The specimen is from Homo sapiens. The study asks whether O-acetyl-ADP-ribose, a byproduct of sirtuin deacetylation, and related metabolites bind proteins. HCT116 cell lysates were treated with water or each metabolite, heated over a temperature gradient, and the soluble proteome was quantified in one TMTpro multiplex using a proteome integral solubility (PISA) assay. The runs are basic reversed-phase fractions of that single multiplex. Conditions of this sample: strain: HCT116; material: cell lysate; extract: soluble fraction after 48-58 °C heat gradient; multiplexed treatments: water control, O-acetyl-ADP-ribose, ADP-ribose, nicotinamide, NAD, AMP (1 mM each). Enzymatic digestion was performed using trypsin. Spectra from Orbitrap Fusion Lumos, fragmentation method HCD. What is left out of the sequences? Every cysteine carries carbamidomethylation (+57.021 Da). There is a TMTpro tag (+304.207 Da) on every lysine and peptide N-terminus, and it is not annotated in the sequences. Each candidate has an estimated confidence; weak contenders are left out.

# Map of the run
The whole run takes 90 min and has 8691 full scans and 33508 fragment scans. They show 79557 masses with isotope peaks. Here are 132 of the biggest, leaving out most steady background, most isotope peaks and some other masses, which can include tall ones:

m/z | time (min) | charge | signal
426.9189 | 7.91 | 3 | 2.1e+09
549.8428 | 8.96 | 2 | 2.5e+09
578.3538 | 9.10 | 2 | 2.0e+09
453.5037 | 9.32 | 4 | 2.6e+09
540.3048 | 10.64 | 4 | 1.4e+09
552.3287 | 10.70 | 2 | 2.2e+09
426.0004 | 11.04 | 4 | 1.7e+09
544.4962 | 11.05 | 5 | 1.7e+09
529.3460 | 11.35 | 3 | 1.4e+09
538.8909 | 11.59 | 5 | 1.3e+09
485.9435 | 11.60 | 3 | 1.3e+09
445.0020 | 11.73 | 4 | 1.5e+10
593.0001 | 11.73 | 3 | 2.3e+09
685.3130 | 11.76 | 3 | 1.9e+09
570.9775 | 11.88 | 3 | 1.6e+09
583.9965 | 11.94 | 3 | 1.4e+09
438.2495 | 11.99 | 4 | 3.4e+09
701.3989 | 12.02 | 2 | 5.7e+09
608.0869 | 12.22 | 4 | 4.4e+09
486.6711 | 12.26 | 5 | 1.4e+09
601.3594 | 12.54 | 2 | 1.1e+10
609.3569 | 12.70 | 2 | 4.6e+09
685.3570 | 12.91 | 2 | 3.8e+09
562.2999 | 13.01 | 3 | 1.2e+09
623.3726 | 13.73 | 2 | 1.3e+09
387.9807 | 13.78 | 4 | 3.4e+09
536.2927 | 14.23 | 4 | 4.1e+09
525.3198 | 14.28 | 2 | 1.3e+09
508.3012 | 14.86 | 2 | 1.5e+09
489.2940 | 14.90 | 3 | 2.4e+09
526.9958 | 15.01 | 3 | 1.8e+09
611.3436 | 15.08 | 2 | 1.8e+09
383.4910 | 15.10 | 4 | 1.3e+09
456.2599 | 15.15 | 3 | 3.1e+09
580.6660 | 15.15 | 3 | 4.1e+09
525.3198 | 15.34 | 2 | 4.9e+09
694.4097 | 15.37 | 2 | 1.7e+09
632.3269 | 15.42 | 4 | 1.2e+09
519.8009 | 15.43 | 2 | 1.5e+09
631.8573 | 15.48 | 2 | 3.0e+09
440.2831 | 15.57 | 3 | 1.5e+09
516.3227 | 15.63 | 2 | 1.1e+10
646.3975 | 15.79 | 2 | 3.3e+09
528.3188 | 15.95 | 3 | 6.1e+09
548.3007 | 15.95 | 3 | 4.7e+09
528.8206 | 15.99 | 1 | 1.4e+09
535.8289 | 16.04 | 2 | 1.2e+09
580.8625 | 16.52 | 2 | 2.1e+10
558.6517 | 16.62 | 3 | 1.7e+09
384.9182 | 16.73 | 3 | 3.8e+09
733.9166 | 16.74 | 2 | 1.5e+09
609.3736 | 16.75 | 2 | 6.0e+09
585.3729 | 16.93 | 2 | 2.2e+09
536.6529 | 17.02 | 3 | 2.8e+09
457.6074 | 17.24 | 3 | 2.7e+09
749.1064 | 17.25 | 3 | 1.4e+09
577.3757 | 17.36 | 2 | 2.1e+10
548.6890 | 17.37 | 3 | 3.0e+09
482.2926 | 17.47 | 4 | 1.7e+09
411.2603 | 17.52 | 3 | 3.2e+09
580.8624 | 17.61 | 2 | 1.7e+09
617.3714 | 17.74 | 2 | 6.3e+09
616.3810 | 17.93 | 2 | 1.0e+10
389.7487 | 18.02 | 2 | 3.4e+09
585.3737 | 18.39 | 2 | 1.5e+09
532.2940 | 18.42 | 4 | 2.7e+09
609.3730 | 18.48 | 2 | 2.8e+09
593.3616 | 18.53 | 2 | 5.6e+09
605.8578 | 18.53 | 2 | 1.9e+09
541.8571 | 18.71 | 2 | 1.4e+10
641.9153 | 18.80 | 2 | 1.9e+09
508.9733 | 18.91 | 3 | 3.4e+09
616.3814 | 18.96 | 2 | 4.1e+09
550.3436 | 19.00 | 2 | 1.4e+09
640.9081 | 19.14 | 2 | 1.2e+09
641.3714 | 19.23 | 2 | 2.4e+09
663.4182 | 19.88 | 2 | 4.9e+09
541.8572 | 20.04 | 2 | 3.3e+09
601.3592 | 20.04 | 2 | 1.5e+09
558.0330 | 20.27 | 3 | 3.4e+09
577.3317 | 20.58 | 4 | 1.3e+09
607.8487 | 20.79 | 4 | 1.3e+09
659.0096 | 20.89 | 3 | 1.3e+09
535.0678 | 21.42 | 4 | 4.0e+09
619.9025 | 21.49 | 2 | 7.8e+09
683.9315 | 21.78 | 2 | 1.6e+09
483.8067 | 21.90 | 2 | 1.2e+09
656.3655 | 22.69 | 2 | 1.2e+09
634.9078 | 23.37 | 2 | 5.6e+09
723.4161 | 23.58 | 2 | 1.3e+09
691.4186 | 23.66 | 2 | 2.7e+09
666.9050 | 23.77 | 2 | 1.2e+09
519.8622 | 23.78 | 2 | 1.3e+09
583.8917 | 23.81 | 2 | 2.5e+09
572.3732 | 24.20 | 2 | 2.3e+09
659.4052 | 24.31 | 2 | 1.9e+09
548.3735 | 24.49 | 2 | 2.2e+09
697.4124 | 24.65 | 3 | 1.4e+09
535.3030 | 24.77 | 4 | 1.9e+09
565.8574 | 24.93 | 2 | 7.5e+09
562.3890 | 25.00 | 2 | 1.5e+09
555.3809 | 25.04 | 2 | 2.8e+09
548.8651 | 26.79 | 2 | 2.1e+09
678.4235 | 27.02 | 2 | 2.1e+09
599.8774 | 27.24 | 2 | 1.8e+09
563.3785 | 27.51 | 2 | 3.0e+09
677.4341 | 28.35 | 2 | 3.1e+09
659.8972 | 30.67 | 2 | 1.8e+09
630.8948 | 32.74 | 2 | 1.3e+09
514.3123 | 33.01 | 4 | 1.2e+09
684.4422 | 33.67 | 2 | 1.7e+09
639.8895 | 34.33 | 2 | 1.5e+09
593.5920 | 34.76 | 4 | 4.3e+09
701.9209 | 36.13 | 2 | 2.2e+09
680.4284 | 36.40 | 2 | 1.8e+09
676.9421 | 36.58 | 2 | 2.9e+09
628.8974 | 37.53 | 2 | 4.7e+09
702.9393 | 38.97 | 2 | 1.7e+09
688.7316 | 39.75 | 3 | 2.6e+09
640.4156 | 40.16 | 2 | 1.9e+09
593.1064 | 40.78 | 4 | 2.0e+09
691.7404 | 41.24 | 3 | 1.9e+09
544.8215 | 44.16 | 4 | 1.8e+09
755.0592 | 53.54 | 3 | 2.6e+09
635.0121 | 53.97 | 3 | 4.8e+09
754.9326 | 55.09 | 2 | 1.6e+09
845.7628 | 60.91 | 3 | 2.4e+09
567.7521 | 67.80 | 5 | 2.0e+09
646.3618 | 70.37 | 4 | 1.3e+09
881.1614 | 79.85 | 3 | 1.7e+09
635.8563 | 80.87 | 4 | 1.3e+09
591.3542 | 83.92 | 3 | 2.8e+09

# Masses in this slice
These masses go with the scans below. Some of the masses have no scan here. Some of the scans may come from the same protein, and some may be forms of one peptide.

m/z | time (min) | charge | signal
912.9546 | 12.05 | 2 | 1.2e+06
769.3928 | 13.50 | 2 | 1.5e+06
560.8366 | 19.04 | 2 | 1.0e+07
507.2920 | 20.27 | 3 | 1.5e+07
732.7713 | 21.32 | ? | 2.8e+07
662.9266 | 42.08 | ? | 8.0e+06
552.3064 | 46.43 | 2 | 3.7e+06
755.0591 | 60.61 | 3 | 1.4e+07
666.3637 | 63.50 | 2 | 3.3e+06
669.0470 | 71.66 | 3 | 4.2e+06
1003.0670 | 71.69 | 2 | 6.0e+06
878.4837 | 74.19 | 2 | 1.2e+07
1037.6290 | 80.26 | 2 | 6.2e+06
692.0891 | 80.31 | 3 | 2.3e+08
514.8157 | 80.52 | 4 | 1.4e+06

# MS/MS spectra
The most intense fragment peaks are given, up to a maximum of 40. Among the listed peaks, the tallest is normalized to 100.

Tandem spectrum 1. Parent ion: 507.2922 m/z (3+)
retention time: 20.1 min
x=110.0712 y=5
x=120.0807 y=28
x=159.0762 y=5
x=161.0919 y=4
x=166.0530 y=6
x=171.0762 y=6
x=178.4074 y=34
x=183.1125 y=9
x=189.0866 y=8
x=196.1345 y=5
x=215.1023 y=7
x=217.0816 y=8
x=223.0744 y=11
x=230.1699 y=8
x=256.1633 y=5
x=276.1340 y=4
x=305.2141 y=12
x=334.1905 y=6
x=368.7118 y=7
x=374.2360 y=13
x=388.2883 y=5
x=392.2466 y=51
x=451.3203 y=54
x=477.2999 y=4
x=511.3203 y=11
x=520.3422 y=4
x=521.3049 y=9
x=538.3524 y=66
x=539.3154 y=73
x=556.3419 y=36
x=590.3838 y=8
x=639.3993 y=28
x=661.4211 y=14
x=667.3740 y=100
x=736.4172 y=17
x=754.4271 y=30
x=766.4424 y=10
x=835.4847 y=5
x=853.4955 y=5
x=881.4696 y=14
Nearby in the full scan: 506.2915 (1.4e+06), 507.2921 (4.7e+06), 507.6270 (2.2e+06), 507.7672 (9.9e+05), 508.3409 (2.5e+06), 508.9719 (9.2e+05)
Possible sequences:
1. SFQVDTSK (secure, 99%)
Protein: Filamin-A (FLNA, P21333)
Explained peaks: y1 = 451.3203 | y2 = 538.3524 | y3 = 639.3993 | y4 = 754.4271 | y5 = 853.4955 | b1 = 392.2466 | b2 = 539.3154 | b3 = 667.3740 | b4 = 766.4424 | b5 = 881.4696 | y2-H2O = 520.3422 | y4-H2O = 736.4172 | y4-H2O++ = 368.7118 | y5-H2O = 835.4847 | b2-H2O = 521.3049 | a2 = 511.3203 | internal TS-CO = 161.0919 | internal TS-H2O = 171.0762 | internal TS = 189.0866 | internal VD = 215.1023 | internal DT = 217.0816 | internal FQ = 276.1340 | imm F = 120.0807 | intact tag = 305.2141

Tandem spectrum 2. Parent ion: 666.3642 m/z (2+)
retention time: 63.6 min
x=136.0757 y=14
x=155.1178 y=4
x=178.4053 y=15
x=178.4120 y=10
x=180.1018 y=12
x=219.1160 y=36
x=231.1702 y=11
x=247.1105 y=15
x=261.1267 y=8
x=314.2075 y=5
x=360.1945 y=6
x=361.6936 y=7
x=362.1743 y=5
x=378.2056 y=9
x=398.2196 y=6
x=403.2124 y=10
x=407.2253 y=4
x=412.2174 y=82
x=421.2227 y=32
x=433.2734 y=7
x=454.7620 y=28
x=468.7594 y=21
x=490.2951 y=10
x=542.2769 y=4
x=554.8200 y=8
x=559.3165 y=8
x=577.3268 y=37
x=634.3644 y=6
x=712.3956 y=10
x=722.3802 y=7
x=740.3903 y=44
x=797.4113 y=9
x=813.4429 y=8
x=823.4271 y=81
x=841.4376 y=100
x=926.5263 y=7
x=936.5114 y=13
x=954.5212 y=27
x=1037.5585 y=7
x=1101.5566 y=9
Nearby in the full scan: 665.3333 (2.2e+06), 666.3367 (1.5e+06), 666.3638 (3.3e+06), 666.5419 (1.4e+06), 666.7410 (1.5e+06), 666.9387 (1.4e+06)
Possible sequences:
1. GAGSYTIM(ox)VL (secure, 99%)
Protein: Filamin-A (FLNA, P21333)
Explained peaks: y2 = 231.1702 | y3 = 378.2056 | b2 = 433.2734 | b3 = 490.2951 | b4 = 577.3268 | b5 = 740.3903 | b6 = 841.4376 | b7 = 954.5212 | b8 = 1101.5566 | y3-CH4SO = 314.2075 | y3-H2O = 360.1945 | b4-H2O = 559.3165 | b5-H2O = 722.3802 | b6-H2O = 823.4271 | b7-H2O = 936.5114 | b8-CH4SO = 1037.5585 | a5 = 712.3956 | a6 = 813.4429 | a7 = 926.5263 | precursor-CH4SO++ = 634.3644 | internal M(ox)V-CO = 219.1160 | internal M(ox)V = 247.1105 | internal IM(ox) = 261.1267 | internal TIM(ox) = 362.1743 | imm Y = 136.0757

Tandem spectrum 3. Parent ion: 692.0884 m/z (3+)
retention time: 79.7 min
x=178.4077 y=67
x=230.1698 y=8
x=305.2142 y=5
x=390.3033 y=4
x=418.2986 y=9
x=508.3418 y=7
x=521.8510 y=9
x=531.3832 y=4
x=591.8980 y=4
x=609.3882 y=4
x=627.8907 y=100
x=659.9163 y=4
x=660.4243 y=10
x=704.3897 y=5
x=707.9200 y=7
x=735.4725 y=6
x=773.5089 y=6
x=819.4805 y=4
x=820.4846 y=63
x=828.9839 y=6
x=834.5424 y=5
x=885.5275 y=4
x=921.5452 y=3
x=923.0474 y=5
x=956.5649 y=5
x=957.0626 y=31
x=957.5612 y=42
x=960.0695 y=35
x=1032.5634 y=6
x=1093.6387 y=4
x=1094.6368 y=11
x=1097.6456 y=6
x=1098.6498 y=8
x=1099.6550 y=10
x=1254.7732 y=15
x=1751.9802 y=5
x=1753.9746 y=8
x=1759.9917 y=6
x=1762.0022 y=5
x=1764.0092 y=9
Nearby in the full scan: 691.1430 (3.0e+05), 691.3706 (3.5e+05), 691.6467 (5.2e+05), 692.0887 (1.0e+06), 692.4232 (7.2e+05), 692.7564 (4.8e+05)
Possible sequences:
1. ILELLRPDPNTGK (secure, 99%)
Protein: Splicing factor 3B subunit 3 (SF3B3, Q15393)
Explained peaks: y2 = 508.3418 | y3 = 609.3882 | y5 = 820.4846 | y7 = 1032.5634 | y10++ = 707.9200 | y12++ = 828.9839 | b1 = 418.2986 | b2 = 531.3832 | b3 = 660.4243 | b4 = 773.5089 | b6++ = 521.8510 | b8 = 1254.7732 | b8++ = 627.8907 | a1 = 390.3033 | intact tag = 305.2142

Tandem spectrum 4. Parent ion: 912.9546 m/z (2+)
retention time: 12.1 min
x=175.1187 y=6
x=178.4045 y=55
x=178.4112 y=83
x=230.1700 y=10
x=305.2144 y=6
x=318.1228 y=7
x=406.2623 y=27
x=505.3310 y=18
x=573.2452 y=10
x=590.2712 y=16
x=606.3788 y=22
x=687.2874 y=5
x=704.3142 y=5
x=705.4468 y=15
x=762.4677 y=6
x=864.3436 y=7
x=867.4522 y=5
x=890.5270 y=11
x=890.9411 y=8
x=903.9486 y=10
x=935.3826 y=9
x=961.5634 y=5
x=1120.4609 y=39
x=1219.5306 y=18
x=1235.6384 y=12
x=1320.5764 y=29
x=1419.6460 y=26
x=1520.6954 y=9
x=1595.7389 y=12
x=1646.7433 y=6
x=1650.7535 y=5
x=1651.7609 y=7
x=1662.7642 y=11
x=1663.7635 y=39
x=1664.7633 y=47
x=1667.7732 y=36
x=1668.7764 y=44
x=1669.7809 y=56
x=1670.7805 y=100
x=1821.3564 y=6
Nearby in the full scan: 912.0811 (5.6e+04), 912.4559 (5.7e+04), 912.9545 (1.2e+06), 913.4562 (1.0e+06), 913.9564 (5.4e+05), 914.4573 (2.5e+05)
Possible sequences:
1. TVTVGQACNPSACR (secure, 99%)
Protein: Filamin-A (FLNA, P21333)
Explained peaks: y1 = 175.1187 | y5 = 590.2712 | y6 = 704.3142 | y7 = 864.3436 | y8 = 935.3826 | y10 = 1120.4609 | y11 = 1219.5306 | y12 = 1320.5764 | y13 = 1419.6460 | b1 = 406.2623 | b2 = 505.3310 | b3 = 606.3788 | b4 = 705.4468 | b5 = 762.4677 | b6 = 890.5270 | b7 = 961.5634 | b9 = 1235.6384 | y2-NH3 = 318.1228 | y5-NH3 = 573.2452 | y6-NH3 = 687.2874 | precursor-H2O++ = 903.9486 | intact tag = 305.2144

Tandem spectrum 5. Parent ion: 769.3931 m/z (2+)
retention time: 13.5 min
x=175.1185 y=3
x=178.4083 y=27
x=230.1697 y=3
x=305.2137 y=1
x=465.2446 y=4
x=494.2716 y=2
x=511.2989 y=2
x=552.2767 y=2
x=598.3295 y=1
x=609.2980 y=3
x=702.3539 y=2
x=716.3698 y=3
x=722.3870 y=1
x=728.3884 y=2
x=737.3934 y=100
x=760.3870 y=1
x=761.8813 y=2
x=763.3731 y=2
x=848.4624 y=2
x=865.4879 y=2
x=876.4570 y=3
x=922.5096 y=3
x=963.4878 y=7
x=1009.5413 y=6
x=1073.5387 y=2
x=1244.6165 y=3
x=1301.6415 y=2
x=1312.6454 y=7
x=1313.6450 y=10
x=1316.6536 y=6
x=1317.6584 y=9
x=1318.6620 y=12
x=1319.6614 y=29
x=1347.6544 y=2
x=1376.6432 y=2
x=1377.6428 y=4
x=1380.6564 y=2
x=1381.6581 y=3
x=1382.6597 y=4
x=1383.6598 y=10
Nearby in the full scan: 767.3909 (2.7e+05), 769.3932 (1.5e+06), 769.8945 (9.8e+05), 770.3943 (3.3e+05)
Possible sequences:
1. CSGPGLSPGM(ox)VR (probable, 90%)
Protein: Filamin-A (FLNA, P21333)
Explained peaks: y1 = 175.1185 | y11 = 1073.5387 | b1 = 465.2446 | b2 = 552.2767 | b3 = 609.2980 | b5 = 763.3731 | b6 = 876.4570 | b7 = 963.4878 | y5-CH4SO = 511.2989 | y6-CH4SO = 598.3295 | y9-CH4SO = 865.4879 | y10-CH4SO = 922.5096 | y11-CH4SO = 1009.5413 | a6 = 848.4624 | precursor-CH4SO++ = 737.3934 | precursor-H2O++ = 760.3870 | intact tag = 305.2137

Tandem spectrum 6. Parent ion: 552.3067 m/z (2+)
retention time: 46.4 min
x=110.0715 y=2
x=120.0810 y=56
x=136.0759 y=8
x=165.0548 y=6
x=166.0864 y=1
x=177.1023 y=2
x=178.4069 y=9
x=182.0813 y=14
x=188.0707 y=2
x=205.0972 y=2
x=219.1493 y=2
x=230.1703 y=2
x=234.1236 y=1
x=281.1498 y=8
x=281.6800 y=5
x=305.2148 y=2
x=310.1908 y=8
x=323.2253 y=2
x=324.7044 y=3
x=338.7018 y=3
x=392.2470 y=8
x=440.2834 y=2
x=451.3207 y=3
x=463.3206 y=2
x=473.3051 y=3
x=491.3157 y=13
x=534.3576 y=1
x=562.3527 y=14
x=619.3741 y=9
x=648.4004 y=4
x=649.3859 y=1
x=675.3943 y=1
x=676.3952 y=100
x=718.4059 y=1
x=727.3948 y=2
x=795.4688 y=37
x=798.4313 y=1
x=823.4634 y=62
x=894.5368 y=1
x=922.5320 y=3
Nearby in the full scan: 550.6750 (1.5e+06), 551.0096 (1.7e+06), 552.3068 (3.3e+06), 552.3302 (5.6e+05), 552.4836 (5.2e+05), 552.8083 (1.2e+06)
Possible sequences:
1. SVAGGFVY (secure, 99%)
Protein: Splicing factor 3B subunit 3 (SF3B3, Q15393)
Explained peaks: y1 = 182.0813 | y2 = 281.1498 | b1 = 392.2470 | b2 = 491.3157 | b3 = 562.3527 | b4 = 619.3741 | b5 = 676.3952 | b6 = 823.4634 | b7 = 922.5320 | b2-H2O = 473.3051 | a2 = 463.3206 | a3 = 534.3576 | a5 = 648.4004 | a6 = 795.4688 | a7 = 894.5368 | internal GF-CO = 177.1023 | internal GF = 205.0972 | imm F = 120.0810 | imm Y = 136.0759 | intact tag = 305.2148

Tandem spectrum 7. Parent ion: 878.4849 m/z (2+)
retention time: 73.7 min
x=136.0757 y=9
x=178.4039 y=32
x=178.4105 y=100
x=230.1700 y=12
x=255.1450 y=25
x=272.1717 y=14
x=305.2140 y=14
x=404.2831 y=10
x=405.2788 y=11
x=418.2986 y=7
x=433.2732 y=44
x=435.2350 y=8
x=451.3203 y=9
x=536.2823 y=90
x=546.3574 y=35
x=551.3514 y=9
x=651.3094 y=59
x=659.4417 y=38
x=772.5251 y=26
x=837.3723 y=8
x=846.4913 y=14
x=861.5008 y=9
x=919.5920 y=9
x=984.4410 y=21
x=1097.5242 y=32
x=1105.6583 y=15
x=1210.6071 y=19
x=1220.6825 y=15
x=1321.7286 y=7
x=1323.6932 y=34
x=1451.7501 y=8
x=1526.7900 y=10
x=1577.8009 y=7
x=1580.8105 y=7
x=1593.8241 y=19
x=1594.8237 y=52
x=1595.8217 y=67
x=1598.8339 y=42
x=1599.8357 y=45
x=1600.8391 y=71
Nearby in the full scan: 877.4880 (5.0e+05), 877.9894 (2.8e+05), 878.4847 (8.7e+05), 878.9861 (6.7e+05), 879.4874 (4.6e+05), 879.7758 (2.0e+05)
Possible sequences:
1. QLIIFADDTYPR (secure, 99%)
Protein: Splicing factor 3B subunit 3 (SF3B3, Q15393)
Explained peaks: y2 = 272.1717 | y3 = 435.2350 | y4 = 536.2823 | y5 = 651.3094 | y7 = 837.3723 | y8 = 984.4410 | y9 = 1097.5242 | y10 = 1210.6071 | y11 = 1323.6932 | b1 = 433.2732 | b2 = 546.3574 | b3 = 659.4417 | b4 = 772.5251 | b5 = 919.5920 | b7 = 1105.6583 | b8 = 1220.6825 | b9 = 1321.7286 | y2-NH3 = 255.1450 | a1 = 405.2788 | imm Y = 136.0757 | intact tag = 305.2140

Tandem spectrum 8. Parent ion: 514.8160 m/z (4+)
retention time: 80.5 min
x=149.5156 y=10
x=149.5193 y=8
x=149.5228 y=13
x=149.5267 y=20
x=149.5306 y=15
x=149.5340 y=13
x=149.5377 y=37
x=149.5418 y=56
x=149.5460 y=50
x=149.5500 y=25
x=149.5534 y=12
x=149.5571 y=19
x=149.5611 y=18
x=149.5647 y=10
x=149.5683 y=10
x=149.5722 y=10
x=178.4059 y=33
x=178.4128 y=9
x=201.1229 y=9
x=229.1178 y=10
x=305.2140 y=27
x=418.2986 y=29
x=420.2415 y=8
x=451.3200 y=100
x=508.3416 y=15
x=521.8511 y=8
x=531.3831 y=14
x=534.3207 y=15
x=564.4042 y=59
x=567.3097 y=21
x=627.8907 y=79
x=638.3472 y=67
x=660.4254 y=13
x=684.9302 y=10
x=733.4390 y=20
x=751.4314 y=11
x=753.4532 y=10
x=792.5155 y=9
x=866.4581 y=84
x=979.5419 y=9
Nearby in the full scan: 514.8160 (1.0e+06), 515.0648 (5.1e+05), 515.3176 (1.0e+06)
Relative to scan 3, the neutral mass is about 18.01 Da lighter. Shared peaks include that scan's b1, b2, b3, b6++, b8++ and y2.
Possible sequences:
1. ILELLRPDPNT(-h2o)GK (probable, 90%)
Protein: Splicing factor 3B subunit 3 (SF3B3, Q15393)
Explained peaks: y1 = 451.3200 | y2 = 508.3416 | b1 = 418.2986 | b2 = 531.3831 | b3 = 660.4254 | b6++ = 521.8511 | b8++ = 627.8907 | b10++ = 733.4390 | intact tag = 305.2140

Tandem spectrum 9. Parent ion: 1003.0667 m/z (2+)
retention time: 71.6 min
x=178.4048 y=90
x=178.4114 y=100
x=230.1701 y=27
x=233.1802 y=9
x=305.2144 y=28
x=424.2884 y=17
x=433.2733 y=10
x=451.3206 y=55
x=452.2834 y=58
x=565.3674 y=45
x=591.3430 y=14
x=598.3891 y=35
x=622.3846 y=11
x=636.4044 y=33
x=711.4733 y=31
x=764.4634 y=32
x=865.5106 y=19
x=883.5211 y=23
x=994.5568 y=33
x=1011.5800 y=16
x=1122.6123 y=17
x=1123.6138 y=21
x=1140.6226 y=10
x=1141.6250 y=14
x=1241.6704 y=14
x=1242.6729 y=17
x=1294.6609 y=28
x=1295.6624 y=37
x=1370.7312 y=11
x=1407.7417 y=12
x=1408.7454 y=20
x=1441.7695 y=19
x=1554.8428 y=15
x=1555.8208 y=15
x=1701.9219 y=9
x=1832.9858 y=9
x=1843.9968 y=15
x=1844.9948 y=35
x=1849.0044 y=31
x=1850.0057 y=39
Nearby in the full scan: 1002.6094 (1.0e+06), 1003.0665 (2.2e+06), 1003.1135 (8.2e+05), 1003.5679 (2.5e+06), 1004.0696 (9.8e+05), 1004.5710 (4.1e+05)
Possible sequences:
1. FLAQTEQGDIFK (secure, 99%)
Protein: Splicing factor 3B subunit 3 (SF3B3, Q15393)
Explained peaks: y1 = 451.3206 | y2 = 598.3891 | y3 = 711.4733 | y5 = 883.5211 | y6 = 1011.5800 | y7 = 1140.6226 | y8 = 1241.6704 | b1 = 452.2834 | b2 = 565.3674 | b3 = 636.4044 | b4 = 764.4634 | b5 = 865.5106 | b6 = 994.5568 | b7 = 1122.6123 | b9 = 1294.6609 | b10 = 1407.7417 | a1 = 424.2884 | intact tag = 305.2144 | b7 isotope = 1123.6138 | y7 isotope = 1141.6250 | y8 isotope = 1242.6729 | b9 isotope = 1295.6624 | b10 isotope = 1408.7454

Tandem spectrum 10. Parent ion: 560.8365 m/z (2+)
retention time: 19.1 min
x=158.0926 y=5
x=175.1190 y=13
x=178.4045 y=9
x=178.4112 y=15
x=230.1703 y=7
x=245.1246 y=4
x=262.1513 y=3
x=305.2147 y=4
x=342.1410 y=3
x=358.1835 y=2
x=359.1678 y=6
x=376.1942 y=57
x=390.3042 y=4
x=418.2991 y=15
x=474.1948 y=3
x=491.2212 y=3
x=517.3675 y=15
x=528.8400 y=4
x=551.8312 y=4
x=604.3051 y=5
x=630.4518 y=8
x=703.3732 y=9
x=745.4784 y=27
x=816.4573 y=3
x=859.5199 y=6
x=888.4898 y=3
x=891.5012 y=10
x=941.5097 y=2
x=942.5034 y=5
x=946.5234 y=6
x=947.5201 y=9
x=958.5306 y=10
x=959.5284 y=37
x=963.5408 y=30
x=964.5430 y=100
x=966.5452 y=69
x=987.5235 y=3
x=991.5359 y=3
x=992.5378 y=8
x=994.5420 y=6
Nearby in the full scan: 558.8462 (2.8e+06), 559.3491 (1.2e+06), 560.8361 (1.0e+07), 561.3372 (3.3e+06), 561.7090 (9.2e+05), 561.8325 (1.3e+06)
Possible sequences:
1. LVLDNSR (secure, 99%)
Protein: Acidic leucine-rich nuclear phosphoprotein 32 family member A (ANP32A, P39687) (or a close relative)
Explained peaks: y1 = 175.1190 | y2 = 262.1513 | y3 = 376.1942 | y4 = 491.2212 | y5 = 604.3051 | y6 = 703.3732 | b1 = 418.2991 | b2 = 517.3675 | b3 = 630.4518 | b4 = 745.4784 | b5 = 859.5199 | y1-NH3 = 158.0926 | y2-NH3 = 245.1246 | y3-H2O = 358.1835 | y3-NH3 = 359.1678 | y4-NH3 = 474.1948 | a1 = 390.3042 | precursor-H2O++ = 551.8312 | intact tag = 305.2147

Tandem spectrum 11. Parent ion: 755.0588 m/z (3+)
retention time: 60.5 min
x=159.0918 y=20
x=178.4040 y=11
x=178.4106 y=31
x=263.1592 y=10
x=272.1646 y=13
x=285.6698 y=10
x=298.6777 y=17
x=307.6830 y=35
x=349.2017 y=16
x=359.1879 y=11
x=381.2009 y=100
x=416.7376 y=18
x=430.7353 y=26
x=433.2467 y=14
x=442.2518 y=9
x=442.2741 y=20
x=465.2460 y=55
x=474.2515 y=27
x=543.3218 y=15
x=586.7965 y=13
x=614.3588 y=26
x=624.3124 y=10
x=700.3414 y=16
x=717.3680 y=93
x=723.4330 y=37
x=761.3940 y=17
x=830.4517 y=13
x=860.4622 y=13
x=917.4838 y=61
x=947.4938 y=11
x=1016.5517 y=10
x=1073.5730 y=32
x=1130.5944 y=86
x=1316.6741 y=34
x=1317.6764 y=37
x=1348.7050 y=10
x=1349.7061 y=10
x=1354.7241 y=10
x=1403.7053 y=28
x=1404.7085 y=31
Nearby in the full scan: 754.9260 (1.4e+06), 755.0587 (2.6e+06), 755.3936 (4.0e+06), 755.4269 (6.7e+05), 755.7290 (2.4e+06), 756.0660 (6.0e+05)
Possible sequences:
1. HTAM(ox)VSWGGVSIPNSPFR (secure, 99%)
Protein: Filamin-A (FLNA, P21333)
Explained peaks: y6 = 717.3680 | y6++ = 359.1879 | y7 = 830.4517 | y8 = 917.4838 | y9 = 1016.5517 | y10 = 1073.5730 | y11 = 1130.5944 | y12 = 1316.6741 | y13 = 1403.7053 | b1 = 442.2741 | b2 = 543.3218 | b2++ = 272.1646 | b3 = 614.3588 | b3++ = 307.6830 | b4 = 761.3940 | b4++ = 381.2009 | b5 = 860.4622 | b5++ = 430.7353 | b6 = 947.4938 | b6++ = 474.2515 | b9++ = 624.3124 | y6-NH3 = 700.3414 | b2-H2O++ = 263.1592 | b3-H2O++ = 298.6777 | b6-H2O++ = 465.2460 | b8-H2O++ = 586.7965 | imm W = 159.0918 | y12 isotope = 1317.6764 | y13 isotope = 1404.7085

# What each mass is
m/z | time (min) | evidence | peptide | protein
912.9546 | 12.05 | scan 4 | TVTVGQACNPSACR | FLNA
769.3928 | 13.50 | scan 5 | CSGPGLSPGM(ox)VR | FLNA
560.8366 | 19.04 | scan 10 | LVLDNSR | ANP32A (or a close relative)
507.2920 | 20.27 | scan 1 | SFQVDTSK | FLNA
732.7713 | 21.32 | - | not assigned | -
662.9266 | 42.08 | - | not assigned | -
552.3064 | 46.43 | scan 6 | SVAGGFVY | SF3B3
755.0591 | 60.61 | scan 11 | HTAM(ox)VSWGGVSIPNSPFR | FLNA
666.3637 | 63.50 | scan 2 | GAGSYTIM(ox)VL | FLNA
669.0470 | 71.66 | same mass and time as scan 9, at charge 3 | FLAQTEQGDIFK | SF3B3
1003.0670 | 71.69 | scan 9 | FLAQTEQGDIFK | SF3B3
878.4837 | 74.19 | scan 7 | QLIIFADDTYPR | SF3B3
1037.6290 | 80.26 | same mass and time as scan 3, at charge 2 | ILELLRPDPNTGK | SF3B3
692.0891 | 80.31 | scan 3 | ILELLRPDPNTGK | SF3B3
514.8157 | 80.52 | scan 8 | ILELLRPDPNT(-h2o)GK | SF3B3

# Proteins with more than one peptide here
- Scans 1, 2, 4, 5 and 11: 5 peptides of Filamin-A (FLNA, P21333). These scans cover residues 471-484, 743-760, 842-851, 1453-1464 and 1470-1477 of its 2647 residues.
- Scans 3, 6, 7, 8 and 9: 4 peptides of Splicing factor 3B subunit 3 (SF3B3, Q15393). These scans cover residues 37-49, 301-312, 919-926 and 1020-1031 of its 1217 residues.